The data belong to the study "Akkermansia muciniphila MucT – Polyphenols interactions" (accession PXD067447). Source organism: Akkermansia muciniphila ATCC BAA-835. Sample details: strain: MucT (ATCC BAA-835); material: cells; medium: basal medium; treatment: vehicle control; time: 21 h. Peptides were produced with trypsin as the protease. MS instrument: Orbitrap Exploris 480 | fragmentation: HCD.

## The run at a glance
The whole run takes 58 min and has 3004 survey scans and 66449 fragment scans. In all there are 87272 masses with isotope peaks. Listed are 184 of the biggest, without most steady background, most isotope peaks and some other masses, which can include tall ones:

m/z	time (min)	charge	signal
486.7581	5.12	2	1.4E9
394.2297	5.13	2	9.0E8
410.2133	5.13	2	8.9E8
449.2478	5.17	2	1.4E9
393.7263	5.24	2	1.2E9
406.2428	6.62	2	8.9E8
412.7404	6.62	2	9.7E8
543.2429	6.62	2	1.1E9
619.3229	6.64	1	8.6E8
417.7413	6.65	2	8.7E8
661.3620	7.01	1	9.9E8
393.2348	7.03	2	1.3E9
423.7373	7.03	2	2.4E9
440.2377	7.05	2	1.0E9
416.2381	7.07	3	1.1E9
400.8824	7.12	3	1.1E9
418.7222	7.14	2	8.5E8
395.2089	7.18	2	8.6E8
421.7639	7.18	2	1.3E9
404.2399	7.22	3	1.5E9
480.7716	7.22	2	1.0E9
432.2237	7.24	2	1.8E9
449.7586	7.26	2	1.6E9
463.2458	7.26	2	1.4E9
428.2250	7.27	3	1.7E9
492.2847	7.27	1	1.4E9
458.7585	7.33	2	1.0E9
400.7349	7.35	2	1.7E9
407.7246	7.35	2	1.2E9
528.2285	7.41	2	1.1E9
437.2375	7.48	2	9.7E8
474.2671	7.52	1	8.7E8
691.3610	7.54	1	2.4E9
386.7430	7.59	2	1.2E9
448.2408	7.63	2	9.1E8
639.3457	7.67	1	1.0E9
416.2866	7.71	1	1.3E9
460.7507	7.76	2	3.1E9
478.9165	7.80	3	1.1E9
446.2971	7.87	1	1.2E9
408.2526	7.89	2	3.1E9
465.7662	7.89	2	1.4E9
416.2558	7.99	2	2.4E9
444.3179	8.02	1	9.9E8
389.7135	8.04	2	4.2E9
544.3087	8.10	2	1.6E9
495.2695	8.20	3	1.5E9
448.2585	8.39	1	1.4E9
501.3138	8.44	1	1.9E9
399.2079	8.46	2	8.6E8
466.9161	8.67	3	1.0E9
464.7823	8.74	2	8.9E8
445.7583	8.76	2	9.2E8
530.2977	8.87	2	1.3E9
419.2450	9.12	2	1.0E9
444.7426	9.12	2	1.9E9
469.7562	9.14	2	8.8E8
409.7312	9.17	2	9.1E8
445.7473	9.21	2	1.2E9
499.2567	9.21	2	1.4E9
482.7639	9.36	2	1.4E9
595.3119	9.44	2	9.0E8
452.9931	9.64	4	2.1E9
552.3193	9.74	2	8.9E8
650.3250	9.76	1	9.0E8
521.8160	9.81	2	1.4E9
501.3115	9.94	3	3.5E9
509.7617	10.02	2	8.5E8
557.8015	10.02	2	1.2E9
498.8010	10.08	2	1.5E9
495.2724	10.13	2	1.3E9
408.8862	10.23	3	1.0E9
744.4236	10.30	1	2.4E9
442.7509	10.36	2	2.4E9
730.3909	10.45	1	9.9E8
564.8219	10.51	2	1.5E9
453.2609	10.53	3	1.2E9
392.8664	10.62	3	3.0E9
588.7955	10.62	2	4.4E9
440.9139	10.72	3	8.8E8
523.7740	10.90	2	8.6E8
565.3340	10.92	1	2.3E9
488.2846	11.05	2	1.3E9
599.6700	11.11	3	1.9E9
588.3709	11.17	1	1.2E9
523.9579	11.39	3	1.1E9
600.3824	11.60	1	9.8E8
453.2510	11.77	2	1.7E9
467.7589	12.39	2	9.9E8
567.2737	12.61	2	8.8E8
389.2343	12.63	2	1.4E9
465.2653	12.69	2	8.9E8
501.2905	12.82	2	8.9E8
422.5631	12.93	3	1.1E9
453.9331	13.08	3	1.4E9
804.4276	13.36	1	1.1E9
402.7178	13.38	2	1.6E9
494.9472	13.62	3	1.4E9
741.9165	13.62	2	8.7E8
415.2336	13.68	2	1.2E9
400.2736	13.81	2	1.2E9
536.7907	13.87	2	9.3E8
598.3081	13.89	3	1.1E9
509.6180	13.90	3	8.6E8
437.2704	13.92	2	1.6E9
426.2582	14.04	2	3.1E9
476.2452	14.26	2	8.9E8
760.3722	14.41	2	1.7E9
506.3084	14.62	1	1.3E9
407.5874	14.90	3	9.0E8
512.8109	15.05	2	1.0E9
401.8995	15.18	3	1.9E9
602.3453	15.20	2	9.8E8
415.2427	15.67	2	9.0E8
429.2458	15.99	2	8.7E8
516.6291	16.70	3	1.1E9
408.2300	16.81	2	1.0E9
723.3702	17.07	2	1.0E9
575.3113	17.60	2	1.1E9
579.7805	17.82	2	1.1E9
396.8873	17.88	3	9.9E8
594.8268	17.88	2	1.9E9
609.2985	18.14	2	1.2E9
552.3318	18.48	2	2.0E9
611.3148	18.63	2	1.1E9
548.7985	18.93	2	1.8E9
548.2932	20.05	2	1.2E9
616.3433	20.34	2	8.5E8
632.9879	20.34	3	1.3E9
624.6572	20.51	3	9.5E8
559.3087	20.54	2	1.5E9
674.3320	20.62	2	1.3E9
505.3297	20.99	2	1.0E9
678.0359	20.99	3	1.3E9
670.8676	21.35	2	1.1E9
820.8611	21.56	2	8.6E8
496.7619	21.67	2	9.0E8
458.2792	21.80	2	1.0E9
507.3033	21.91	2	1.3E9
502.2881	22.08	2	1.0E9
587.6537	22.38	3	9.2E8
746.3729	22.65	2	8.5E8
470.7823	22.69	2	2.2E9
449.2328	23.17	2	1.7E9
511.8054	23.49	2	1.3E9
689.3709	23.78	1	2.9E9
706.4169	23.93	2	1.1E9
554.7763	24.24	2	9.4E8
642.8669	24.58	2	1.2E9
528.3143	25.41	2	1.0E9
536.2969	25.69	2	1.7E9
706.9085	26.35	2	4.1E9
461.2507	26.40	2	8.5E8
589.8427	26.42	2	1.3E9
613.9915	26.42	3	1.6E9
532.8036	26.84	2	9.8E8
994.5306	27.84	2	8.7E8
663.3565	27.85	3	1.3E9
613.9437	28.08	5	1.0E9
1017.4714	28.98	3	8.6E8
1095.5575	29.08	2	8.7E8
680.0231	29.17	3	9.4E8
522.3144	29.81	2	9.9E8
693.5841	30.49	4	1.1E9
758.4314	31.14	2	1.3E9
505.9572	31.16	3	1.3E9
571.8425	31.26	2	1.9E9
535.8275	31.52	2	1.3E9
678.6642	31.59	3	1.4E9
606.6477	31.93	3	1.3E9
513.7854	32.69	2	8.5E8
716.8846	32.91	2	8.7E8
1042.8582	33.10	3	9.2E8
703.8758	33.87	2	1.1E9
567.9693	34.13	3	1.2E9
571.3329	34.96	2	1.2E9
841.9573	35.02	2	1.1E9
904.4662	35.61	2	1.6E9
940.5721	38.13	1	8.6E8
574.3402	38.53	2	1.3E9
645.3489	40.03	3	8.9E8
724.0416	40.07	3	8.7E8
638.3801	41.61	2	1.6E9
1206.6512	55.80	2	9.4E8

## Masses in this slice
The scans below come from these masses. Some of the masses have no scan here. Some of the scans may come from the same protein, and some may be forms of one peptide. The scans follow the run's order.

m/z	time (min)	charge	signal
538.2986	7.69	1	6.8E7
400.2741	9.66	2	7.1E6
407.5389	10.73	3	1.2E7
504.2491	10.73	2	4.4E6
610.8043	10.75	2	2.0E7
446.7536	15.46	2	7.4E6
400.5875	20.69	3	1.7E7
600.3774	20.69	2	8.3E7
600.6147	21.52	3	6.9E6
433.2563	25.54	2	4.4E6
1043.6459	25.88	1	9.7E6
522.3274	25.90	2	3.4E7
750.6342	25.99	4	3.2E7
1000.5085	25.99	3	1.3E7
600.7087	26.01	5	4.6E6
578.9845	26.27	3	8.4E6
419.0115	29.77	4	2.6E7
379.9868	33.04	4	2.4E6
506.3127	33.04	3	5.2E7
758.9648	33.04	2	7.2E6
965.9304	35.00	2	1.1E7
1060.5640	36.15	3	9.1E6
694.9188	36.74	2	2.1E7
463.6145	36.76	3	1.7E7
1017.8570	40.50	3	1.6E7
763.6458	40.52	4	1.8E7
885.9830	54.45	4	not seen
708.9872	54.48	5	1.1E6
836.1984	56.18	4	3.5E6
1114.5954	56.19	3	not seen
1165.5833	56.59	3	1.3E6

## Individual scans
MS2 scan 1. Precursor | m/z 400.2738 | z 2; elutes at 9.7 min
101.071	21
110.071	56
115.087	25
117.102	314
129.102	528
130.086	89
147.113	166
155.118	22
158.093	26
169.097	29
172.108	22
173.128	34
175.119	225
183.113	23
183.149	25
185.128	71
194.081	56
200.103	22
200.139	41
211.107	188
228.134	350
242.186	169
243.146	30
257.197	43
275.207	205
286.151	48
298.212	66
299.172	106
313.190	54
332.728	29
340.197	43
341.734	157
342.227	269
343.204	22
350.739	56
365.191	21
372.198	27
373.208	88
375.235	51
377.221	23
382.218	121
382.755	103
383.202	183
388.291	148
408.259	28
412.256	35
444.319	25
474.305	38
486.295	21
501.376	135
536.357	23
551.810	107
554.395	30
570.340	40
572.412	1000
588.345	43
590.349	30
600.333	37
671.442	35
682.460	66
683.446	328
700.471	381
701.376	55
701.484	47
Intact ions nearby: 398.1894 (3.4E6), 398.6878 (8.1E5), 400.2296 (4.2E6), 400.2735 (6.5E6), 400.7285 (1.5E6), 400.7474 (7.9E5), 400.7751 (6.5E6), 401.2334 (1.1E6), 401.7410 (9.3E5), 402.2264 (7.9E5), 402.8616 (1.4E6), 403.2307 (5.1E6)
Interpretation: VQALLKK
ID confidence: secure, 99%
Next best: none close
Explained peaks: 147.113 -> y1+; 275.207 -> y2+; 388.291 -> y3+; 501.376 -> y4+; 572.412 -> y5+; 700.471 -> y6+; 350.739 -> y6++; 228.134 -> b2+; 299.172 -> b3+; 412.256 -> b4+; 129.102 -> y1-H2O+; 130.086 -> y1-NH3+; 257.197 -> y2-H2O+; 683.446 -> y6-NH3+; 342.227 -> y6-NH3++; 211.107 -> b2-NH3+; 200.139 -> a2+; 172.108 -> int. QA-CO; 185.128 -> int. AL; 200.103 -> int. QA; 242.186 -> int. LK; 298.212 -> int. ALL; 313.190 -> int. QAL; 101.071 -> immonium Q

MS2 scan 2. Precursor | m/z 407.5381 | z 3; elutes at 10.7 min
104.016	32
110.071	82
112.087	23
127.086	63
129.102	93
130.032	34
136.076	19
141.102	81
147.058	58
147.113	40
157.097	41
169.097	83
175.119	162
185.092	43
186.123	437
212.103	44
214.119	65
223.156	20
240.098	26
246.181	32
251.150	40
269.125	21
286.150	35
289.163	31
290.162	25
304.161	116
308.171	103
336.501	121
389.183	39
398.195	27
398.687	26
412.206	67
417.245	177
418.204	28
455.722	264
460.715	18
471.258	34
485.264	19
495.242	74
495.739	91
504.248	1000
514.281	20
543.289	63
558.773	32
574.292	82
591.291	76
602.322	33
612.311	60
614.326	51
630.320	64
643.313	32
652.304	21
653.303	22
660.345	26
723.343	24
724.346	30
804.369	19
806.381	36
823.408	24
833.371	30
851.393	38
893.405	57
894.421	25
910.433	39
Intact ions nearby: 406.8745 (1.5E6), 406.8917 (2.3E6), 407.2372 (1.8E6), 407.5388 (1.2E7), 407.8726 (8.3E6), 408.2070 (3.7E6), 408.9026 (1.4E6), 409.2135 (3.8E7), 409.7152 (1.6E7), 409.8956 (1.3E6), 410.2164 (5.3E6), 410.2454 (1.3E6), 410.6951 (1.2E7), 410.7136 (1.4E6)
Interpretation: NVPSYEEARR
ID confidence: secure, 99%
Next best: none close
Explained peaks: 175.119 -> y1+; 660.345 -> y5+; 823.408 -> y6+; 412.206 -> y6++; 910.433 -> y7+; 455.722 -> y7++; 504.248 -> y8++; 336.501 -> y8+++; 214.119 -> b2+; 643.313 -> y5-NH3+; 806.381 -> y6-NH3+; 893.405 -> y7-NH3+; 495.242 -> y8-H2O++; 495.739 -> y8-NH3++; 186.123 -> a2+; 157.097 -> int. PS-CO; 185.092 -> int. PS; 112.087 -> immonium R-NH3; 136.076 -> immonium Y

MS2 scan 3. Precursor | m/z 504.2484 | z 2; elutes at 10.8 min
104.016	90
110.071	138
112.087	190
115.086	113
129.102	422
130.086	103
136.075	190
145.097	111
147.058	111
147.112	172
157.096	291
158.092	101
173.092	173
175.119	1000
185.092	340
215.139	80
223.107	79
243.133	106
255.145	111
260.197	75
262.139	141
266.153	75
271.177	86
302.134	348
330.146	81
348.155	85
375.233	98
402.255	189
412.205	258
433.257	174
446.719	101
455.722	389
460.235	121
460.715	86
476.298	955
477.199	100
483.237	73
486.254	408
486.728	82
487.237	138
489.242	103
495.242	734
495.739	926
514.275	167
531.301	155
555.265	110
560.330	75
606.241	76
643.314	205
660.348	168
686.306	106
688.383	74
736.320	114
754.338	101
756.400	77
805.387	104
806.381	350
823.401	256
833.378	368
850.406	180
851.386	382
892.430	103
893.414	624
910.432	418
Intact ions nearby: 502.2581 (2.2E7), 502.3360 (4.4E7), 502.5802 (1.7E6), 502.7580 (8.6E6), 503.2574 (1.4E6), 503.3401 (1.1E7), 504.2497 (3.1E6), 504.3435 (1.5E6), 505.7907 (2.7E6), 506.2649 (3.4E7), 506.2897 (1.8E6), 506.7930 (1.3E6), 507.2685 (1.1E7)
Relative to scan 2, the neutral mass is about 213.11 Da lighter. The two peak together, so the shorter may have broken off the longer in the ion source. The peaks in common include that scan's y1+, y5+, y6+, y6++, y7+ and y7++.
Interpretation: PSYEEARR
ID confidence: secure, 99%
Next best: none close
Explained peaks: 175.119 -> y1+; 402.255 -> y3+; 531.301 -> y4+; 266.153 -> y4++; 660.348 -> y5+; 823.401 -> y6+; 412.205 -> y6++; 910.432 -> y7+; 455.722 -> y7++; 185.092 -> b2+; 348.155 -> b3+; 477.199 -> b4+; 606.241 -> b5+; 833.378 -> b7+; 158.092 -> y1-NH3+; 514.275 -> y4-NH3+; 643.314 -> y5-NH3+; 805.387 -> y6-H2O+; 806.381 -> y6-NH3+; 892.430 -> y7-H2O+; 893.414 -> y7-NH3+; 446.719 -> y7-H2O++; 330.146 -> b3-H2O+; 157.096 -> a2+; 495.242 -> p-H2O++; 495.739 -> p-NH3++; 112.087 -> immonium R-NH3; 136.075 -> immonium Y

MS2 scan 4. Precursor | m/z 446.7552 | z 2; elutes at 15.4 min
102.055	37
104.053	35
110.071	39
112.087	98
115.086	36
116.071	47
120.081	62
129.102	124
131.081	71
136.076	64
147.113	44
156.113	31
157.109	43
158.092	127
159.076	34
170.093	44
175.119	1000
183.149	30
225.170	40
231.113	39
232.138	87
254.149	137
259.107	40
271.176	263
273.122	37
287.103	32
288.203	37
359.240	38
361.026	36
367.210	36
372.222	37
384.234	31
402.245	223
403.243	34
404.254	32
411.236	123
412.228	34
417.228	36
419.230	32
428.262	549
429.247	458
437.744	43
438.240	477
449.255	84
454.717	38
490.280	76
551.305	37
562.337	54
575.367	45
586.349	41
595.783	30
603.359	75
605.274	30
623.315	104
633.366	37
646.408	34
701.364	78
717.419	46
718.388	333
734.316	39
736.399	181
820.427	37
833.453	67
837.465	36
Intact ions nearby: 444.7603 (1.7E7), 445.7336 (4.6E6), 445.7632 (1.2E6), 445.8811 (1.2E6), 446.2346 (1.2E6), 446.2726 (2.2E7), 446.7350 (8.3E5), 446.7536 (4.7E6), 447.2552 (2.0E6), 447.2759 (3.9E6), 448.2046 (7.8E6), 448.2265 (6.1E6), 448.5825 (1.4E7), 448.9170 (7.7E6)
Interpretation: RLGYLDR
ID confidence: secure, 98%
Next best: none close
Explained peaks: 175.119 -> y1+; 623.315 -> y5+; 736.399 -> y6+; 490.280 -> b4+; 603.359 -> b5+; 718.388 -> b6+; 157.109 -> y1-H2O+; 158.092 -> y1-NH3+; 273.122 -> y2-NH3+; 701.364 -> b6-NH3+; 575.367 -> a5+; 437.744 -> p-H2O++; 438.240 -> p-NH3++; 112.087 -> immonium R-NH3; 136.076 -> immonium Y

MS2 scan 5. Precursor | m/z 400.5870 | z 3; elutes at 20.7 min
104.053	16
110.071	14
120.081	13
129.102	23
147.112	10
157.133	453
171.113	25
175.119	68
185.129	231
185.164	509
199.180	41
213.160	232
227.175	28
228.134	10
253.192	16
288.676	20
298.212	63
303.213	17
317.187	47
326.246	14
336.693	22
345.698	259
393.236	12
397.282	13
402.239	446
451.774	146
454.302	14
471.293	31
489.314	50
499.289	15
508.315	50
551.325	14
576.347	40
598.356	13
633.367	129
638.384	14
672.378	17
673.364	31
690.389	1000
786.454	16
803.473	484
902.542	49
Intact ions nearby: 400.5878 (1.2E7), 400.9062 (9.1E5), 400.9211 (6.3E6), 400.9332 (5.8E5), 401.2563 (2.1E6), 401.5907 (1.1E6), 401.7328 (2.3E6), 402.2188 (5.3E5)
Interpretation: ALIVIGGSSVKR
ID confidence: secure, 99%
Next best: none close
Explained peaks: 175.119 -> y1+; 303.213 -> y2+; 489.314 -> y4+; 576.347 -> y5+; 288.676 -> y5++; 633.367 -> y6+; 317.187 -> y6++; 690.389 -> y7+; 345.698 -> y7++; 803.473 -> y8+; 402.239 -> y8++; 902.542 -> y9+; 451.774 -> y9++; 508.315 -> y10++; 185.129 -> b2+; 298.212 -> b3+; 397.282 -> b4+; 672.378 -> y7-H2O+; 673.364 -> y7-NH3+; 336.693 -> y7-H2O++; 786.454 -> y8-NH3+; 393.236 -> y8-H2O++; 157.133 -> a2+; 171.113 -> int. IG; 185.164 -> int. IV-CO; 199.180 -> int. LI-CO; 213.160 -> int. IV; 227.175 -> int. LI; 228.134 -> int. IGG; 326.246 -> int. LIV

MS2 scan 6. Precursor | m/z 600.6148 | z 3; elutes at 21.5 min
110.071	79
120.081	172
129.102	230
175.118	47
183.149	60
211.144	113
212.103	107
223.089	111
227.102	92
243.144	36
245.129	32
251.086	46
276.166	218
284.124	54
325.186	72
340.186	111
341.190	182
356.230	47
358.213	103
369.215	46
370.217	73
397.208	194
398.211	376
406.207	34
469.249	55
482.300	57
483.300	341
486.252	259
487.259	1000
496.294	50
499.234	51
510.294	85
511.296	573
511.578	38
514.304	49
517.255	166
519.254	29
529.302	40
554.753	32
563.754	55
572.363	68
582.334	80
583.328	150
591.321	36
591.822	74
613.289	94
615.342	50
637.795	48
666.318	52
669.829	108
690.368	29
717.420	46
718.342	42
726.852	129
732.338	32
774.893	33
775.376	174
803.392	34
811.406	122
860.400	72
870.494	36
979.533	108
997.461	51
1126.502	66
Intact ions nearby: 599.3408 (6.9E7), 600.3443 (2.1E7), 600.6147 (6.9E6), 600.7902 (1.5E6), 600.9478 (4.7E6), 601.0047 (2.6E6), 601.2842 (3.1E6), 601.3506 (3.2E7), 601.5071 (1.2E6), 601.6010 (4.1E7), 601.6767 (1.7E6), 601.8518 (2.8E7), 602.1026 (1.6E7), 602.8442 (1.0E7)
Interpretation: FCPNLVEHGHFQDTR
ID confidence: secure, 99%
Next best: none close
Explained peaks: 175.118 -> y1+; 276.166 -> y2+; 519.254 -> y4+; 666.318 -> y5+; 803.392 -> y6+; 860.400 -> y7+; 1126.502 -> y9+; 563.754 -> y9++; 613.289 -> y10++; 669.829 -> y11++; 726.852 -> y12++; 775.376 -> y13++; 517.255 -> y13+++; 251.086 -> b2+; 997.461 -> b9+; 499.234 -> b9++; 554.753 -> y9-H2O++; 718.342 -> y12-NH3++; 223.089 -> a2+; 325.186 -> int. PNL; 110.071 -> immonium H; 120.081 -> immonium F

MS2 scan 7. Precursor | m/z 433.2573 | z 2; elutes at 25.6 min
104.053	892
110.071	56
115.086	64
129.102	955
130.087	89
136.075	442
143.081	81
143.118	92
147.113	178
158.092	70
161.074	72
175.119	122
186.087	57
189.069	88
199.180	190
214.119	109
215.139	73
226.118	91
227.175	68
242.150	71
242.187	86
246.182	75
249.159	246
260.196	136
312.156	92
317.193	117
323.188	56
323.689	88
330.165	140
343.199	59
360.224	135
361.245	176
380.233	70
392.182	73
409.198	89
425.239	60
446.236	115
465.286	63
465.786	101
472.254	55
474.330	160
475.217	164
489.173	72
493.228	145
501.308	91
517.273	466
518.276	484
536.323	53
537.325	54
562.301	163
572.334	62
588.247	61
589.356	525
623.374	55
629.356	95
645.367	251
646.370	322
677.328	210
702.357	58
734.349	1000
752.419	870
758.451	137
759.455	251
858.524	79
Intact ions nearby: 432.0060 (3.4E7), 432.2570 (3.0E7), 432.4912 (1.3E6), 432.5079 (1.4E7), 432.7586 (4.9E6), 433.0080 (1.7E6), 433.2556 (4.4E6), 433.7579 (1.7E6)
Interpretation: IYDITIK
ID confidence: secure, 99%
Next best: none close
Explained peaks: 147.113 -> y1+; 260.196 -> y2+; 361.245 -> y3+; 474.330 -> y4+; 589.356 -> y5+; 752.419 -> y6+; 392.182 -> b3+; 129.102 -> y1-H2O+; 130.087 -> y1-NH3+; 242.187 -> y2-H2O+; 572.334 -> y5-NH3+; 249.159 -> a2+; 312.156 -> int. DIT-H2O; 330.165 -> int. DIT; 493.228 -> int. YDIT; 136.075 -> immonium Y
Further peaks fit a co-eluting peptide: ILDKNAAAAVLKAEAAR (4+, m/z 432.01): 175.119 -> y1+; 227.175 -> b2+; 317.193 -> y3+; 446.236 -> y4+; 517.273 -> y5+; 645.367 -> y6+; 758.451 -> y7+

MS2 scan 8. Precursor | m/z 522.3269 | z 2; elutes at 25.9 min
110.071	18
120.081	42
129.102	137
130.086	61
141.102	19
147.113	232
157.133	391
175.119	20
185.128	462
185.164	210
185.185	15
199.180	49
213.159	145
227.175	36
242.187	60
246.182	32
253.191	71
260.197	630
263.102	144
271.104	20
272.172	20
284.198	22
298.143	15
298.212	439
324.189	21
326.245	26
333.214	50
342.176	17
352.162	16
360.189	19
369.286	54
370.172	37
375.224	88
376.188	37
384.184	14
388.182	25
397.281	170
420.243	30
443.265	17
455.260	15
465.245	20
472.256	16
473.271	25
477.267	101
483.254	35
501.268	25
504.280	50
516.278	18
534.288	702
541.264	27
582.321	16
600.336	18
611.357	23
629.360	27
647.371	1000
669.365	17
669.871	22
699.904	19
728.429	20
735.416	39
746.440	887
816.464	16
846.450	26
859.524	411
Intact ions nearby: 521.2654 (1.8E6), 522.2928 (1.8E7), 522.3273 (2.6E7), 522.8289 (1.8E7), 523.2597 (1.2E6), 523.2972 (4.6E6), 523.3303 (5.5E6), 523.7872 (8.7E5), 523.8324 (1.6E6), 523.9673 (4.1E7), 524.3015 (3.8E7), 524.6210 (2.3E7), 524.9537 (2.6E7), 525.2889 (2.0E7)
Compared with scan 5, this peptide measures about 156.10 Da lighter. Recurring here: that scan's b2+, b3+ and b4+. Shifted by that mass: scan 5's y2+ to 147.113 (y1+ here), y4+ to 333.214 (y3+ here), y5+ to 420.243 (y4+ here), y6+ to 477.267 (y5+ here), y7+ to 534.288 (y6+ here).
Interpretation: ALIVIGGSSVK
ID confidence: secure, 99%
Next best: none close
Explained peaks: 147.113 -> y1+; 246.182 -> y2+; 333.214 -> y3+; 420.243 -> y4+; 477.267 -> y5+; 534.288 -> y6+; 647.371 -> y7+; 324.189 -> y7++; 746.440 -> y8+; 859.524 -> y9+; 185.128 -> b2+; 298.212 -> b3+; 397.281 -> b4+; 129.102 -> y1-H2O+; 130.086 -> y1-NH3+; 516.278 -> y6-H2O+; 629.360 -> y7-H2O+; 728.429 -> y8-H2O+; 157.133 -> a2+; 369.286 -> a4+; 185.164 -> int. IV-CO; 199.180 -> int. LI-CO; 213.159 -> int. IV; 227.175 -> int. LI; 326.245 -> int. LIV

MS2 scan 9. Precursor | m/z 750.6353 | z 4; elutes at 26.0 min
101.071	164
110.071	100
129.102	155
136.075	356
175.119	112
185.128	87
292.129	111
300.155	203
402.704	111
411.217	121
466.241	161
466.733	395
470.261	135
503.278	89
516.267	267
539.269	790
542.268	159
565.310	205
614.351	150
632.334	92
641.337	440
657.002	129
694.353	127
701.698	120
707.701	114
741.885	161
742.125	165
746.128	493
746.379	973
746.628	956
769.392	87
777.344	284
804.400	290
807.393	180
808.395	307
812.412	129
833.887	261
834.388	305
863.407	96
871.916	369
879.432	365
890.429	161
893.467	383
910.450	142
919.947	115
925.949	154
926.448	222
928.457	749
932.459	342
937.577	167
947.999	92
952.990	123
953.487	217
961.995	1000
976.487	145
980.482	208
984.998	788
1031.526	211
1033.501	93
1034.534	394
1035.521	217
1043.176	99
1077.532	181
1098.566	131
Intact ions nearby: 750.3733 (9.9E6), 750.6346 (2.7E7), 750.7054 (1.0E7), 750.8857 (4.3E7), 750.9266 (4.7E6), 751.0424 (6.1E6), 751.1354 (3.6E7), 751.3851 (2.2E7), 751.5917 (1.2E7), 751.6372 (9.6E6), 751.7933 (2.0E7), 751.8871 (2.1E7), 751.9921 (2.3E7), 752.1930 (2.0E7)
Interpretation: QRQEVYQVLLEQRDHPTANEVYQR
ID confidence: secure, 99%
Next best: none close
Explained peaks: 175.119 -> y1+; 466.241 -> y3+; 565.310 -> y4+; 694.353 -> y5+; 808.395 -> y6+; 879.432 -> y7+; 980.482 -> y8+; 1077.532 -> y9+; 539.269 -> y9++; 807.393 -> y13++; 871.916 -> y14++; 928.457 -> y15++; 984.998 -> y16++; 657.002 -> y16+++; 1034.534 -> y17++; 1098.566 -> y18++; 542.268 -> b4+; 641.337 -> b5+; 804.400 -> b6+; 402.704 -> b6++; 932.459 -> b7+; 466.733 -> b7++; 1031.526 -> b8+; 516.267 -> b8++; 893.467 -> b14++; 961.995 -> b15++; 707.701 -> b17+++; 769.392 -> b19+++; 812.412 -> b20+++; 863.407 -> y14-NH3++; 919.947 -> y15-NH3++; 976.487 -> y16-NH3++; 952.990 -> b15-H2O++; 953.487 -> b15-NH3++; 101.071 -> a1+; 746.128 -> p-H2O++++; 746.379 -> p-NH3++++; 292.129 -> int. YQ; 110.071 -> immonium H; 136.075 -> immonium Y; 746.628 -> p-NH3++++ iso1

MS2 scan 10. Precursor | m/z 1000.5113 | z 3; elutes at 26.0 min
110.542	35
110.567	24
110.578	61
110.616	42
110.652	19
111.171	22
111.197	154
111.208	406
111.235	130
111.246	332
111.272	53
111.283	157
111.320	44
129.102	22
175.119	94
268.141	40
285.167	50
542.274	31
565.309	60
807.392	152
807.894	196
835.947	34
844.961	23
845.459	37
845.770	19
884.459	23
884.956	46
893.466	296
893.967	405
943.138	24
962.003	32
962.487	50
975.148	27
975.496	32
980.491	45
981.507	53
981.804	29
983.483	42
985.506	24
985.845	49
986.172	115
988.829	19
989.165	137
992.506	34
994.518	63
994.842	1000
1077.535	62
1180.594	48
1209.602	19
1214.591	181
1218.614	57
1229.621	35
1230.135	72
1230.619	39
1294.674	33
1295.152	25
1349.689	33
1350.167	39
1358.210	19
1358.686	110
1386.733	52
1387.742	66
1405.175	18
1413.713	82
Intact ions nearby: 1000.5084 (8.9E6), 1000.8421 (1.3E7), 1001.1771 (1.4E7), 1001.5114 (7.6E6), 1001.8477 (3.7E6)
The same neutral mass as scan 9, in a different charge state and at about the same time. Shared peaks include scan 9's b4+, b14++, b15++, y1+, y4+, y8+, y9+ and y13++.
Interpretation: QRQEVYQVLLEQRDHPTANEVYQR
ID confidence: probable, 90%
Next best: none close
Explained peaks: 175.119 -> y1+; 565.309 -> y4+; 980.491 -> y8+; 1077.535 -> y9+; 1214.591 -> y10+; 807.392 -> y13++; 1229.621 -> y20++; 285.167 -> b2+; 542.274 -> b4+; 1386.733 -> b11+; 835.947 -> b13++; 893.466 -> b14++; 962.003 -> b15++; 268.141 -> b2-NH3+; 884.459 -> b14-H2O++; 884.956 -> b14-NH3++; 1209.602 -> b20-NH3++; 994.842 -> p-NH3+++; 807.894 -> y13++ iso1; 893.967 -> b14++ iso1; 1387.742 -> b11+ iso1

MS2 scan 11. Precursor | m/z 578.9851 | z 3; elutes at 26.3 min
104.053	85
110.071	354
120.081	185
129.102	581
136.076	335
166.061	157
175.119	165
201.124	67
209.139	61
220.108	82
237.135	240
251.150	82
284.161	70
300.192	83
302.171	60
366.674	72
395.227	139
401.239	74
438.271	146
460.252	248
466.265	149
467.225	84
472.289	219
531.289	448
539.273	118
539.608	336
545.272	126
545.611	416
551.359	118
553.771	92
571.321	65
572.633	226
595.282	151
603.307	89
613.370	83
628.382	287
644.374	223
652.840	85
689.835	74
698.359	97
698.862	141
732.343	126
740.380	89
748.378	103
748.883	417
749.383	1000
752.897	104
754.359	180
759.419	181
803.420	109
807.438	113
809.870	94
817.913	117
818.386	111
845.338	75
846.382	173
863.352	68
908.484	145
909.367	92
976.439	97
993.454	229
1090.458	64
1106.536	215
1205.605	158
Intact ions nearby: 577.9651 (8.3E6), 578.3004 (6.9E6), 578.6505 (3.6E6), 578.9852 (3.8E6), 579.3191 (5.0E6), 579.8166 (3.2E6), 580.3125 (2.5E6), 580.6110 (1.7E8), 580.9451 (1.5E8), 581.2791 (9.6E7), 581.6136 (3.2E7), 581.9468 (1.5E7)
Interpretation: KTSLVVLFNHQYER at M+1
ID confidence: secure, 99%
Next best: none close
Explained peaks: 175.119 -> y1+; 467.225 -> y3+; 595.282 -> y4+; 732.343 -> y5+; 366.674 -> y5++; 846.382 -> y6+; 993.454 -> y7+; 1106.536 -> y8+; 553.771 -> y8++; 1205.605 -> y9+; 603.307 -> y9++; 652.840 -> y10++; 752.897 -> y12++; 803.420 -> y13++; 284.161 -> int. TSL-H2O; 300.192 -> int. SLV; 302.171 -> int. TSL; 401.239 -> int. TSLV; 110.071 -> immonium H; 120.081 -> immonium F; 136.076 -> immonium Y

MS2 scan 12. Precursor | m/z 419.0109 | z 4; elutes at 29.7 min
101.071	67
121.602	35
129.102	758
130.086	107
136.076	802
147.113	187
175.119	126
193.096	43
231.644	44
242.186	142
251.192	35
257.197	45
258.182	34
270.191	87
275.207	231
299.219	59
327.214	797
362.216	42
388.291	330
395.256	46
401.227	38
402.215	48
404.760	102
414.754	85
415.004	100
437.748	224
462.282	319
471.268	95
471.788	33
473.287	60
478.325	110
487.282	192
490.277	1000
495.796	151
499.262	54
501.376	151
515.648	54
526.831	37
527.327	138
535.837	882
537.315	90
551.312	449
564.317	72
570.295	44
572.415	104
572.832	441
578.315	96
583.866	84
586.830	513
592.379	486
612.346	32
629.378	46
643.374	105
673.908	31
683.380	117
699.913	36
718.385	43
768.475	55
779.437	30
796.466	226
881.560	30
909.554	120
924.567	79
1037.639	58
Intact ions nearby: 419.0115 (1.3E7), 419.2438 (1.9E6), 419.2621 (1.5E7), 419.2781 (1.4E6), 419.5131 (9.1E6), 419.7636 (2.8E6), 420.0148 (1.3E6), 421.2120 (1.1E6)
Relative to scan 1, this peptide measures about 873.48 Da heavier. Recurring here: scan 1's y1+, y2+, y3+, y4+ and y5+.
Interpretation: RLGYLDRVQALLKK
ID confidence: secure, 99%
Next best: none close
Explained peaks: 147.113 -> y1+; 275.207 -> y2+; 388.291 -> y3+; 501.376 -> y4+; 251.192 -> y4++; 572.415 -> y5+; 478.325 -> y8++; 535.837 -> y9++; 592.379 -> y10++; 395.256 -> y10+++; 673.908 -> y11++; 270.191 -> b2+; 327.214 -> b3+; 490.277 -> b4+; 718.385 -> b6+; 437.748 -> b7++; 487.282 -> b8++; 551.312 -> b9++; 586.830 -> b10++; 643.374 -> b11++; 699.913 -> b12++; 129.102 -> y1-H2O+; 130.086 -> y1-NH3+; 257.197 -> y2-H2O+; 258.182 -> y2-NH3+; 526.831 -> y9-H2O++; 527.327 -> y9-NH3++; 583.866 -> y10-NH3++; 578.315 -> b10-NH3++; 299.219 -> a3+; 462.282 -> a4+; 414.754 -> p-NH3++++; 242.186 -> int. LK; 499.262 -> int. DRVQ; 101.071 -> immonium Q; 136.076 -> immonium Y; 415.004 -> p-NH3++++ iso1

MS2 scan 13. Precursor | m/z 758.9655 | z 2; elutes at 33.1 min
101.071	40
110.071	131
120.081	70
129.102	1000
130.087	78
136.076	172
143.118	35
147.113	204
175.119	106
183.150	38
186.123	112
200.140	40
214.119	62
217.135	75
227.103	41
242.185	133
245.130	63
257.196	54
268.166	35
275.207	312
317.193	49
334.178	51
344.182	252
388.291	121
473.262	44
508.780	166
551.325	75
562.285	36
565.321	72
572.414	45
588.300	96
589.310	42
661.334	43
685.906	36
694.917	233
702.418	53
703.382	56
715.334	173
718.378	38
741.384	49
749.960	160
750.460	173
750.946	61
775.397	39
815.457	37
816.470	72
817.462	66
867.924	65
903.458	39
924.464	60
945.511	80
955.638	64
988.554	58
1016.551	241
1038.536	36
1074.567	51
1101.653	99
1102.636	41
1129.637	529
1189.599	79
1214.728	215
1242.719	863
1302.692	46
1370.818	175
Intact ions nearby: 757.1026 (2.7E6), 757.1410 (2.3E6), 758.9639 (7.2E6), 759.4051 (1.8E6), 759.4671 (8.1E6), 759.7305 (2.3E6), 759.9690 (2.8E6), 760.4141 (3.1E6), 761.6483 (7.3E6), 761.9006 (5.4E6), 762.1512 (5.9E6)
Against scan 12, this peptide measures about 156.10 Da lighter. Recurring here: that scan's y1+, y2+, y3+ and y5+. Shifted by that mass, divided by the ion's charge: that scan's b4+ to 334.178 (b3+ here), b6+ to 562.285 (b5+ here), b9++ to 473.262 (b8++ here), b10++ to 508.780 (b9++ here), b11++ to 565.321 (b10++ here).
Interpretation: LGYLDRVQALLKK
ID confidence: secure, 99%
Next best: none close
Explained peaks: 147.113 -> y1+; 275.207 -> y2+; 388.291 -> y3+; 572.414 -> y5+; 955.638 -> y8+; 702.418 -> y12++; 334.178 -> b3+; 562.285 -> b5+; 718.378 -> b6+; 817.462 -> b7+; 945.511 -> b8+; 473.262 -> b8++; 1016.551 -> b9+; 508.780 -> b9++; 1129.637 -> b10+; 565.321 -> b10++; 1242.719 -> b11+; 1370.818 -> b12+; 685.906 -> b12++; 129.102 -> y1-H2O+; 130.087 -> y1-NH3+; 257.196 -> y2-H2O+; 143.118 -> a2+; 988.554 -> a9+; 1214.728 -> a11+; 749.960 -> p-H2O++; 750.460 -> p-NH3++; 242.185 -> int. LK; 101.071 -> immonium Q; 136.076 -> immonium Y

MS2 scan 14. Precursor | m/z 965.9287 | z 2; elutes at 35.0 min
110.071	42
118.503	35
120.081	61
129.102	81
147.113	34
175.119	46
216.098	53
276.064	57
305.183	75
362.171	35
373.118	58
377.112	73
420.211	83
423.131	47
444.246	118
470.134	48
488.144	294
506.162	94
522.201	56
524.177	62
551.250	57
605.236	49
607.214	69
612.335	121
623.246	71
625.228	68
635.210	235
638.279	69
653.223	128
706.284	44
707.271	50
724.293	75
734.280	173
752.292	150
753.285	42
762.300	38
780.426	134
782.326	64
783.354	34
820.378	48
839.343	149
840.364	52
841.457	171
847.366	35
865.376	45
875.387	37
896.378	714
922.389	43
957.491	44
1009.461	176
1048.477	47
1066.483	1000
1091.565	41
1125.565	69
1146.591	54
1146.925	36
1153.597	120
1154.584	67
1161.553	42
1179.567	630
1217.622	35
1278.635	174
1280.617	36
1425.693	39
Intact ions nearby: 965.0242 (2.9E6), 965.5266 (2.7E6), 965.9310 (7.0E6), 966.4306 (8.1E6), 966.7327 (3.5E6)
Interpretation: ETGCDFVIGLGGGSSMDSAK
ID confidence: secure, 99%
Next best: none close
Explained peaks: 147.113 -> y1+; 305.183 -> y3+; 420.211 -> y4+; 551.250 -> y5+; 638.279 -> y6+; 896.378 -> y10+; 1009.461 -> y11+; 1066.483 -> y12+; 1179.567 -> y13+; 1278.635 -> y14+; 1425.693 -> y15+; 653.223 -> b6+; 752.292 -> b7+; 865.376 -> b8+; 922.389 -> b9+; 129.102 -> y1-H2O+; 1048.477 -> y12-H2O+; 1161.553 -> y13-H2O+; 373.118 -> b4-H2O+; 488.144 -> b5-H2O+; 635.210 -> b6-H2O+; 734.280 -> b7-H2O+; 847.366 -> b8-H2O+; 625.228 -> a6+; 724.293 -> a7+; 276.064 -> int. GCD; 362.171 -> int. DFV; 377.112 -> int. TGCD; 423.131 -> int. GCDF; 120.081 -> immonium F
Further peaks fit a co-eluting peptide: ALRVESANPSQPLALTEVEAYGPEDVEDTPAPAPAEK (4+, m/z 966.23): 444.246 -> y4+; 612.335 -> y6+; 780.426 -> y8+; 841.457 -> b8+; 1153.597 -> b11+

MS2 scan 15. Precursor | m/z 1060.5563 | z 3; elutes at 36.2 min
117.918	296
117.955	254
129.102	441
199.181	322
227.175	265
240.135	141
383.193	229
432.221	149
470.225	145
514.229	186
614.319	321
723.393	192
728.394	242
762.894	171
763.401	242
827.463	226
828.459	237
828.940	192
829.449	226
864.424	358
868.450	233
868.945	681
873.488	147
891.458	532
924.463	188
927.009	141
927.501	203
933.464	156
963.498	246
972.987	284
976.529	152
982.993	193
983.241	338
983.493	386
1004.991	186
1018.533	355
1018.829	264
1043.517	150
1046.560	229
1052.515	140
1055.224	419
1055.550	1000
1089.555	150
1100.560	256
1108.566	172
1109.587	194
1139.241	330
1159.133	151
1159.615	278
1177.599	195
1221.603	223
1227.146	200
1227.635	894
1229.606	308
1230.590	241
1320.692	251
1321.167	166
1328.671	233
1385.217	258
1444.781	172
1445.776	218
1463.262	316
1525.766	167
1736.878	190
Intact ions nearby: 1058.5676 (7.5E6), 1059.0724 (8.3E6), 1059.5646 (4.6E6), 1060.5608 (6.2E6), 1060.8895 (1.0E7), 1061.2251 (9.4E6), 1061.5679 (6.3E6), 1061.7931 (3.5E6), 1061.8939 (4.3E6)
Interpretation: KQGVESVVFDKVQPNPVVEHVMEASSLAR
ID confidence: probable, 90%
Next best: none close
Explained peaks: 864.424 -> y8+; 963.498 -> y9+; 1100.560 -> y10+; 1229.606 -> y11+; 1328.671 -> y12+; 762.894 -> y14++; 868.450 -> y16++; 728.394 -> b7+; 827.463 -> b8+; 1089.555 -> b10+; 1444.781 -> b13+; 972.987 -> y18-H2O++; 240.135 -> b2-NH3+; 763.401 -> y14++ iso1; 828.459 -> b8+ iso1; 1445.776 -> b13+ iso1

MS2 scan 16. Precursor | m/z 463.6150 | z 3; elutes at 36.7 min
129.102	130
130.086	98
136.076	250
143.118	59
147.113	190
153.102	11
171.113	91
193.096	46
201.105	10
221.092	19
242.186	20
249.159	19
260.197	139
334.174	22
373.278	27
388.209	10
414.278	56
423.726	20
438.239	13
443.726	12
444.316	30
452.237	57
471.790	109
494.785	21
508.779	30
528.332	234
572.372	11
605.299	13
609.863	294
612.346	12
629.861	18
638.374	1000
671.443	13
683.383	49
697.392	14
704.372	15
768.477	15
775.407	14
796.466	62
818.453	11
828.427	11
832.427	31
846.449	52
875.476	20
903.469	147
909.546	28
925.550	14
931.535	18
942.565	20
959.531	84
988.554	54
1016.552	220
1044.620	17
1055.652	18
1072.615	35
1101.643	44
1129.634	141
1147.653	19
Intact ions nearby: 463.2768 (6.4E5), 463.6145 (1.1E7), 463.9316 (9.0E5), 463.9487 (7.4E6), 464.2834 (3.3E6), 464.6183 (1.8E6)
Against scan 13, the neutral mass is about 128.09 Da lighter. Shared peaks include scan 13's b3+, b9+, b9++, b10+ and y1+. Shifted by that mass, divided by the ion's charge: that scan's y3+ to 260.197 (y2+ here), y5+ to 444.316 (y4+ here), y12++ to 638.374 (y11++ here).
Interpretation: LGYLDRVQALLK
ID confidence: secure, 99%
Next best: none close
Explained peaks: 147.113 -> y1+; 260.197 -> y2+; 373.278 -> y3+; 444.316 -> y4+; 572.372 -> y5+; 671.443 -> y6+; 414.278 -> y7++; 942.565 -> y8+; 471.790 -> y8++; 1055.652 -> y9+; 528.332 -> y9++; 609.863 -> y10++; 638.374 -> y11++; 171.113 -> b2+; 334.174 -> b3+; 1016.552 -> b9+; 508.779 -> b9++; 1129.634 -> b10+; 129.102 -> y1-H2O+; 130.086 -> y1-NH3+; 242.186 -> y2-H2O+; 925.550 -> y8-NH3+; 629.861 -> y11-NH3++; 153.102 -> b2-H2O+; 143.118 -> a2+; 988.554 -> a9+; 1101.643 -> a10+; 193.096 -> int. GY-CO; 221.092 -> int. GY; 136.076 -> immonium Y

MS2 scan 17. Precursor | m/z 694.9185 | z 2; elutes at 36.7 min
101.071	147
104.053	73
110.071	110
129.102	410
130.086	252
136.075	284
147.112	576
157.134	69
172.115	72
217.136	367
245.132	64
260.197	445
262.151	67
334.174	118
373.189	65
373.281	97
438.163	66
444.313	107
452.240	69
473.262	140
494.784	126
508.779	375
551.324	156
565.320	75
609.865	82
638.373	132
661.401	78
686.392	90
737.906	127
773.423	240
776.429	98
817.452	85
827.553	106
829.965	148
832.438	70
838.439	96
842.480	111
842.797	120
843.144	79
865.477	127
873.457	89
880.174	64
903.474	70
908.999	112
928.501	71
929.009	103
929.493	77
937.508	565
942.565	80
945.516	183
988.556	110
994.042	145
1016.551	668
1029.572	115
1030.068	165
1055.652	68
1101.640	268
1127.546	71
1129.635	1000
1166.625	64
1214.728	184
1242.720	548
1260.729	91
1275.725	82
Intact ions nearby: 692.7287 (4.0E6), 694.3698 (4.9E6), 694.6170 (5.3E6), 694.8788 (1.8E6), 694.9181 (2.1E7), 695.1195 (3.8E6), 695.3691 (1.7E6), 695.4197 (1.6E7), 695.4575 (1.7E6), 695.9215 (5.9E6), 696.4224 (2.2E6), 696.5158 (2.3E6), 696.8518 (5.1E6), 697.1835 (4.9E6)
The same neutral mass as scan 16, at another charge and at about the same time. Shared peaks include that scan's y1+, y2+, y3+, y4+, y8+, y9+, y10++ and y11++.
Interpretation: LGYLDRVQALLK
ID confidence: secure, 99%
Next best: none close
Explained peaks: 147.112 -> y1+; 260.197 -> y2+; 373.281 -> y3+; 444.313 -> y4+; 827.553 -> y7+; 942.565 -> y8+; 1055.652 -> y9+; 609.865 -> y10++; 1275.725 -> y11+; 638.373 -> y11++; 334.174 -> b3+; 817.452 -> b7+; 945.516 -> b8+; 473.262 -> b8++; 1016.551 -> b9+; 508.779 -> b9++; 1129.635 -> b10+; 565.320 -> b10++; 1242.720 -> b11+; 129.102 -> y1-H2O+; 130.086 -> y1-NH3+; 928.501 -> b8-NH3+; 988.556 -> a9+; 1101.640 -> a10+; 1214.728 -> a11+; 686.392 -> p-NH3++; 101.071 -> immonium Q; 136.075 -> immonium Y

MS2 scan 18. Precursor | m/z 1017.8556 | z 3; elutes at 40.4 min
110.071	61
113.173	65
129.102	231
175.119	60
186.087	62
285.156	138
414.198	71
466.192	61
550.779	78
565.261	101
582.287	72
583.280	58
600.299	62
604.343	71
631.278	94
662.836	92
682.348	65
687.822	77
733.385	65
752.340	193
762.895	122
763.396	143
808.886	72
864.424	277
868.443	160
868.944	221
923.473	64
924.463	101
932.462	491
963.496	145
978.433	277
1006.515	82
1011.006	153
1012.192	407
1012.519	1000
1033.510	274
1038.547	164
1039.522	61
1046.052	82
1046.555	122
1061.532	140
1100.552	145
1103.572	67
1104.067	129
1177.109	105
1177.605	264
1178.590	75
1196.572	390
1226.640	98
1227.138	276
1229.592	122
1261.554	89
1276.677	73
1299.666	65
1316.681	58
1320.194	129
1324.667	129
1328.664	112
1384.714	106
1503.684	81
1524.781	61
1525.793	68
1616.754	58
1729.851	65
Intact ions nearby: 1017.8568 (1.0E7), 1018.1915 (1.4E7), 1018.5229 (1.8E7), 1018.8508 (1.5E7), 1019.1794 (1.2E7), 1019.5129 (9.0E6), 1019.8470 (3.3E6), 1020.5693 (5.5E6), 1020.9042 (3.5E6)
Relative to scan 15, this peptide measures about 128.10 Da lighter. Recurring here: scan 15's y8+, y9+, y10+, y11+, y12+, y14++ and y16++. Moved by the same mass: scan 15's b7+ to 600.299 (b6+ here), b13+ to 1316.681 (b12+ here).
Interpretation: QGVESVVFDKVQPNPVVEHVMEASSLAR
ID confidence: secure, 99%
Next best: none close
Explained peaks: 175.119 -> y1+; 604.343 -> y6+; 733.385 -> y7+; 864.424 -> y8+; 963.496 -> y9+; 1100.552 -> y10+; 550.779 -> y10++; 1229.592 -> y11+; 1328.664 -> y12+; 1524.781 -> y14+; 762.895 -> y14++; 868.443 -> y16++; 1046.052 -> y19++; 1103.572 -> y20++; 1177.109 -> y21++; 1226.640 -> y22++; 186.087 -> b2+; 285.156 -> b3+; 414.198 -> b4+; 600.299 -> b6+; 1316.681 -> b12+; 923.473 -> y17-H2O++; 582.287 -> b6-H2O+; 1299.666 -> b12-NH3+; 110.071 -> immonium H; 763.396 -> y14++ iso1; 868.944 -> y16++ iso1; 1046.555 -> y19++ iso1; 1104.067 -> y20++ iso1; 1177.605 -> y21++ iso1; 1227.138 -> y22++ iso1; 1525.793 -> y14+ iso1

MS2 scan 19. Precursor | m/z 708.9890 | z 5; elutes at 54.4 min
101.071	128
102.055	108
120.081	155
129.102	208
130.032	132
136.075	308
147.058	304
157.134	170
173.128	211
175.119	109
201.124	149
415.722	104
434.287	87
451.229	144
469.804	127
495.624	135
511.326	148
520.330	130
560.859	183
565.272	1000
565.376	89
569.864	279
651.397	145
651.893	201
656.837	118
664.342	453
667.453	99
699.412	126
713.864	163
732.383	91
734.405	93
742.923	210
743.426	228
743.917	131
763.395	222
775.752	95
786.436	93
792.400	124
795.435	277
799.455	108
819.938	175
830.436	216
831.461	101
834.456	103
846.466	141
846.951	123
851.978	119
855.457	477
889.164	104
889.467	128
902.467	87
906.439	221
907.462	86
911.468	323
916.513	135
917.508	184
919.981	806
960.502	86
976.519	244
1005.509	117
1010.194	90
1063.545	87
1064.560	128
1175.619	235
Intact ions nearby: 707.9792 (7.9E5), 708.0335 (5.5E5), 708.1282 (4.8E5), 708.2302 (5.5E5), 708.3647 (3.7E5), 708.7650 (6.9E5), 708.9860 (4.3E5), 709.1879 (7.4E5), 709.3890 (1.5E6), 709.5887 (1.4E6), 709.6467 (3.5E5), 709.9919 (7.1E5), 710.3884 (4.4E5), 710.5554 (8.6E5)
Interpretation: KKLPSISLATVYNC[+71.0371]LEALVNHGLVNQVNFER
ID confidence: probable, 90%
Next best: none close
Explained peaks: 175.119 -> y1+; 451.229 -> y3+; 565.272 -> y4+; 664.342 -> y5+; 792.400 -> y6+; 906.439 -> y7+; 1005.509 -> y8+; 1175.619 -> y10+; 656.837 -> y11++; 713.864 -> y12++; 763.395 -> y13++; 819.938 -> y14++; 855.457 -> y15++; 919.981 -> y16++; 976.519 -> y17++; 1063.545 -> y18++; 129.102 -> b2++; 667.453 -> b6+; 434.287 -> b8++; 469.804 -> b9++; 520.330 -> b10++; 569.864 -> b11++; 651.397 -> b12++; 795.435 -> b14++; 851.978 -> b15++; 916.513 -> b16++; 846.951 -> y15-NH3++; 911.468 -> y16-NH3++; 511.326 -> b10-H2O++; 560.859 -> b11-H2O++; 699.412 -> b13-H2O++; 786.436 -> b14-H2O++; 173.128 -> int. SI-CO; 201.124 -> int. SI; 101.071 -> immonium Q; 102.055 -> immonium E; 120.081 -> immonium F; 136.075 -> immonium Y; 651.893 -> b12++ iso1

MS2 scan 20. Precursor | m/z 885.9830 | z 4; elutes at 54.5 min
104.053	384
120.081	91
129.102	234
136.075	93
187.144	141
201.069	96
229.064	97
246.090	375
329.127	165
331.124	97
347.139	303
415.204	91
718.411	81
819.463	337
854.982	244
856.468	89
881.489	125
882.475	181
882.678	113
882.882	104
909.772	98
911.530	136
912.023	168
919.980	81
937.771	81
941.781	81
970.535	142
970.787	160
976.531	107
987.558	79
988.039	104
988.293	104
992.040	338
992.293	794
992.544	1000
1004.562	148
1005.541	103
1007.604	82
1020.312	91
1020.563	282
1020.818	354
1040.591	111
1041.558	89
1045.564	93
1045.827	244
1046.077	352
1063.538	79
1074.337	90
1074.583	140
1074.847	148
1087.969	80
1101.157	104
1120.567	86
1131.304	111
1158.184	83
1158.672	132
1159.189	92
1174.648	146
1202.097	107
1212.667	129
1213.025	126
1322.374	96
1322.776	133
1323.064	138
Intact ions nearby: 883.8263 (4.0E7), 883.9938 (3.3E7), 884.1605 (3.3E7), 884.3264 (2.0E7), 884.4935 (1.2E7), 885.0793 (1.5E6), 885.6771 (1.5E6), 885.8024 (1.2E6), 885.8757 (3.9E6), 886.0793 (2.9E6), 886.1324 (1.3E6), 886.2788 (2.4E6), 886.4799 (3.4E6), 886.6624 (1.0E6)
Interpretation: KKLPSISLATVYNC[+71.0371]LEALVNHGLVNQVNFER
ID confidence: uncertain, 40%
Next best: none close
Explained peaks: 919.980 -> y16++; 1063.538 -> y18++; 1120.567 -> y19++; 1202.097 -> y20++; 129.102 -> b2++; 1174.648 -> b21-H2O++; 120.081 -> immonium F; 136.075 -> immonium Y

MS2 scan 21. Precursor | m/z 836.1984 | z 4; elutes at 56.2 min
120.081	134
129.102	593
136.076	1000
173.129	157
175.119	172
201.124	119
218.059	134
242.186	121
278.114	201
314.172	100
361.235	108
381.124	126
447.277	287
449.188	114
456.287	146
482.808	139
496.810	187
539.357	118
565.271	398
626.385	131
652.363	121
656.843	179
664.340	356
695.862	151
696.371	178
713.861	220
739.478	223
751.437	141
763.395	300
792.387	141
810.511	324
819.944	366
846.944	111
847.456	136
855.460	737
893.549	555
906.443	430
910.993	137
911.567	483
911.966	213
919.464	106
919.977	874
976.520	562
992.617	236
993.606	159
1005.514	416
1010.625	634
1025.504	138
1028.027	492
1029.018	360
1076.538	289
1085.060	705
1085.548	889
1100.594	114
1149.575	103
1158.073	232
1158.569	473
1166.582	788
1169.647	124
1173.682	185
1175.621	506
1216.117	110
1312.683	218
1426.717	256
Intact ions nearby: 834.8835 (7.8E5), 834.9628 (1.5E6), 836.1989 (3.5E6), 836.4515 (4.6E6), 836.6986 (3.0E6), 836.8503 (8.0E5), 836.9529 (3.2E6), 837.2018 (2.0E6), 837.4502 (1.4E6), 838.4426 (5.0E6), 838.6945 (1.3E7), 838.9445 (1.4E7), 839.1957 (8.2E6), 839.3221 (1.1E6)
Against scan 19, this peptide measures about 199.14 Da lighter. Recurring here: that scan's y10+, y11++, y12++, y13++, y14++, y15++, y16++ and y17++. Moved by the same mass, divided by the ion's charge: that scan's b14++ to 695.862 (b13++ here).
Interpretation: KLPSISLATVYNCLEALVNHGLVNQVNFER
ID confidence: secure, 99%
Next best: none close
Explained peaks: 175.119 -> y1+; 565.271 -> y4+; 664.340 -> y5+; 792.387 -> y6+; 906.443 -> y7+; 1005.514 -> y8+; 1175.621 -> y10+; 1312.683 -> y11+; 656.843 -> y11++; 1426.717 -> y12+; 713.861 -> y12++; 763.395 -> y13++; 819.944 -> y14++; 855.460 -> y15++; 919.977 -> y16++; 976.520 -> y17++; 1028.027 -> y18++; 1085.060 -> y19++; 1166.582 -> y20++; 1216.117 -> y21++; 242.186 -> b2+; 539.357 -> b5+; 626.385 -> b6+; 739.478 -> b7+; 810.511 -> b8+; 911.567 -> b9+; 456.287 -> b9++; 1010.625 -> b10+; 1173.682 -> b11+; 695.862 -> b13++; 1100.594 -> y9-H2O+; 846.944 -> y15-NH3++; 1076.538 -> y19-NH3++; 1158.073 -> y20-NH3++; 361.235 -> b7-H2O++; 893.549 -> b9-H2O+; 447.277 -> b9-H2O++; 992.617 -> b10-H2O+; 993.606 -> b10-NH3+; 496.810 -> b10-H2O++; 173.129 -> int. SI-CO; 201.124 -> int. SI; 218.059 -> int. NC; 278.114 -> int. YN; 314.172 -> int. LEA; 381.124 -> int. YNC; 120.081 -> immonium F; 136.076 -> immonium Y; 1158.569 -> y20-NH3++ iso1

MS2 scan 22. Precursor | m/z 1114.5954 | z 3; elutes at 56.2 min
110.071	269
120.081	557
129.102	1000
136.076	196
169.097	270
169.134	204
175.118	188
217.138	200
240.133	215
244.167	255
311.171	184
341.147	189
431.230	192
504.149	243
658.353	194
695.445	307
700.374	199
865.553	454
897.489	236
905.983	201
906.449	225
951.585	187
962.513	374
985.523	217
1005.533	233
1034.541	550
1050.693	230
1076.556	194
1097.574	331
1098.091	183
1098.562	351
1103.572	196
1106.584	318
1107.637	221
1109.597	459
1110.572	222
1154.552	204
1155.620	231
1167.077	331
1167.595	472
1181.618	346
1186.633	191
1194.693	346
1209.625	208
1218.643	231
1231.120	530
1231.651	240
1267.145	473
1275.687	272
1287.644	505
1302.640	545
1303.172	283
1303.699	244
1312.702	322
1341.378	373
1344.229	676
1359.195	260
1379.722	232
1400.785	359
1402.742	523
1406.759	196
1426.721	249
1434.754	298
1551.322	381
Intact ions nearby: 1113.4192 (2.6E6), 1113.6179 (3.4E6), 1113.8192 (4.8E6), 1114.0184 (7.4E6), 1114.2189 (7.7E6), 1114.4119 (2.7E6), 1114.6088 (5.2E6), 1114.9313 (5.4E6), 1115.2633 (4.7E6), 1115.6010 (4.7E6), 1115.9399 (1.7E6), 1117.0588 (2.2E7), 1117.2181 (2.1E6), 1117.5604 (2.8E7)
Same neutral mass as scan 21, in a different charge state and at about the same time. Shared peaks include that scan's y1+, y7+, y11+ and y12+.
Interpretation: KLPSISLATVYNCLEALVNHGLVNQVNFER
ID confidence: uncertain, 60%
Next best: none close
Explained peaks: 175.118 -> y1+; 906.449 -> y7+; 1312.702 -> y11+; 1426.721 -> y12+; 1275.687 -> b24++; 1103.572 -> b21-H2O++; 110.071 -> immonium H; 120.081 -> immonium F; 136.076 -> immonium Y

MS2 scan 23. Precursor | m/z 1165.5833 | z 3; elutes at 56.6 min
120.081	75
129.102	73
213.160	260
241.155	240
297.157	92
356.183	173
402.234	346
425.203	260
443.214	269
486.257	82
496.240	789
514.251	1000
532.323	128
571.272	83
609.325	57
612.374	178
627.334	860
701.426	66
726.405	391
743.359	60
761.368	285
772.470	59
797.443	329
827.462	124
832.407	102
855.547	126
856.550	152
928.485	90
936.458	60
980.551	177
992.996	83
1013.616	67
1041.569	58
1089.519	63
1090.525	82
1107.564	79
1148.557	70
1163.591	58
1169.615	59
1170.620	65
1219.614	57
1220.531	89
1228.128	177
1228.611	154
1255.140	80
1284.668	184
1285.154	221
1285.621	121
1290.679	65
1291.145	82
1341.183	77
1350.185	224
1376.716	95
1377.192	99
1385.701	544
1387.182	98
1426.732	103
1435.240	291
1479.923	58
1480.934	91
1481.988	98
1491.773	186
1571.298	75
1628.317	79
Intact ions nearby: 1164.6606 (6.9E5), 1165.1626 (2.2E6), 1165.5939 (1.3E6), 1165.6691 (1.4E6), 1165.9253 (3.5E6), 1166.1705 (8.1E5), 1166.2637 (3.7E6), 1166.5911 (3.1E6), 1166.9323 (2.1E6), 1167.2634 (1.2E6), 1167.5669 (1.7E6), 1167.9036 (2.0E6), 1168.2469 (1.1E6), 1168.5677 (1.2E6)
Interpretation: MYQPFQFFM[+15.9949]PAQIFFGAGSLDNLGSAPLPGTK at M+1
ID confidence: uncertain, 55%
Next best: none close
Explained peaks: 402.234 -> y4+; 612.374 -> y6+; 827.462 -> y9+; 1169.615 -> y12+; 1426.732 -> y15+; 1350.185 -> y26++; 129.102 -> y1-H2O+; 1341.183 -> y26-H2O++; 120.081 -> immonium F; 1170.620 -> y12+ iso1

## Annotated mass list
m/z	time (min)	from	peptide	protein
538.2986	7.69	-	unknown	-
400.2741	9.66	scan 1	VQALLKK	Iron-containing alcohol dehydrogenase (B2UNK9)
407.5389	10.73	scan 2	NVPSYEEARR	Uncharacterized protein (B2UR12)
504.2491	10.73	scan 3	PSYEEARR	Uncharacterized protein (B2UR12)
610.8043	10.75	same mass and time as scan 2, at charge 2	NVPSYEEARR	Uncharacterized protein (B2UR12)
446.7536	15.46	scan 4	RLGYLDR	Iron-containing alcohol dehydrogenase (B2UNK9)
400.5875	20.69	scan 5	ALIVIGGSSVKR	Iron-containing alcohol dehydrogenase (B2UNK9)
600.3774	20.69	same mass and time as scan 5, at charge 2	ALIVIGGSSVKR	Iron-containing alcohol dehydrogenase (B2UNK9)
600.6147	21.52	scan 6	FCPNLVEHGHFQDTR	Ferric uptake regulator, Fur family (B2UNV4)
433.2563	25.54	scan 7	IYDITIK	Ferric uptake regulator, Fur family (B2UNV4)
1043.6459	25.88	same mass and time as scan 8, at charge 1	ALIVIGGSSVK	Iron-containing alcohol dehydrogenase (B2UNK9)
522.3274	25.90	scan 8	ALIVIGGSSVK	Iron-containing alcohol dehydrogenase (B2UNK9)
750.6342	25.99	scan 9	QRQEVYQVLLEQRDHPTANEVYQR	Ferric uptake regulator, Fur family (B2UNV4)
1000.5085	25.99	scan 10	QRQEVYQVLLEQRDHPTANEVYQR	Ferric uptake regulator, Fur family (B2UNV4)
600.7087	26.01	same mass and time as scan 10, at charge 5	QRQEVYQVLLEQRDHPTANEVYQR	Ferric uptake regulator, Fur family (B2UNV4)
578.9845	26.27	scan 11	KTSLVVLFNHQYER at M+1	Uncharacterized protein (B2UR12)
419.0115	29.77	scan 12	RLGYLDRVQALLKK	Iron-containing alcohol dehydrogenase (B2UNK9)
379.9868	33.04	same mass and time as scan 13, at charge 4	LGYLDRVQALLKK	Iron-containing alcohol dehydrogenase (B2UNK9)
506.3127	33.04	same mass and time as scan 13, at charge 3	LGYLDRVQALLKK	Iron-containing alcohol dehydrogenase (B2UNK9)
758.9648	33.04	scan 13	LGYLDRVQALLKK	Iron-containing alcohol dehydrogenase (B2UNK9)
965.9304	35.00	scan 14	ETGCDFVIGLGGGSSMDSAK	Iron-containing alcohol dehydrogenase (B2UNK9)
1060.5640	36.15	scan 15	KQGVESVVFDKVQPNPVVEHVMEASSLAR	Iron-containing alcohol dehydrogenase (B2UNK9)
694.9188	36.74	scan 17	LGYLDRVQALLK	Iron-containing alcohol dehydrogenase (B2UNK9)
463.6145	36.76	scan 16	LGYLDRVQALLK	Iron-containing alcohol dehydrogenase (B2UNK9)
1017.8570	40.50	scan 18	QGVESVVFDKVQPNPVVEHVMEASSLAR	Iron-containing alcohol dehydrogenase (B2UNK9)
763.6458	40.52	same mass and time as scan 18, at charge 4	QGVESVVFDKVQPNPVVEHVMEASSLAR	Iron-containing alcohol dehydrogenase (B2UNK9)
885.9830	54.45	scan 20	KKLPSISLATVYNC[+71.0371]LEALVNHGLVNQVNFER (only a guess)	Ferric uptake regulator, Fur family (B2UNV4), if the peptide is right
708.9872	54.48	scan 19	KKLPSISLATVYNC[+71.0371]LEALVNHGLVNQVNFER	Ferric uptake regulator, Fur family (B2UNV4)
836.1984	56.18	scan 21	KLPSISLATVYNCLEALVNHGLVNQVNFER	Ferric uptake regulator, Fur family (B2UNV4)
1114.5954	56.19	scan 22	KLPSISLATVYNCLEALVNHGLVNQVNFER (uncertain)	Ferric uptake regulator, Fur family (B2UNV4), if the peptide is right
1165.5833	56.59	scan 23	MYQPFQFFM[+15.9949]PAQIFFGAGSLDNLGSAPLPGTK at M+1 (uncertain)	Iron-containing alcohol dehydrogenase (B2UNK9), if the peptide is right

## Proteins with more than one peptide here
- Scans 1, 4, 5, 8, 12, 13, 14, 15, 16, 17 and 18: 10 peptides of Iron-containing alcohol dehydrogenase (Amuc_1911, B2UNK9). These scans cover residues 33-105 of its 386 residues. Scan 23 may belong here too.
- Scans 2, 3 and 11: 3 peptides of Uncharacterized protein (Amuc_1071, B2UR12). These scans cover residues 7-20 and 147-156 of its 327 residues.
- Scans 6, 7, 9, 10, 19 and 21: 5 peptides of Ferric uptake regulator, Fur family (Amuc_0486, B2UNV4). These scans cover residues 28-51, 54-84, 89-103 and 107-113 of its 146 residues. Scans 20 and 22 may belong here too.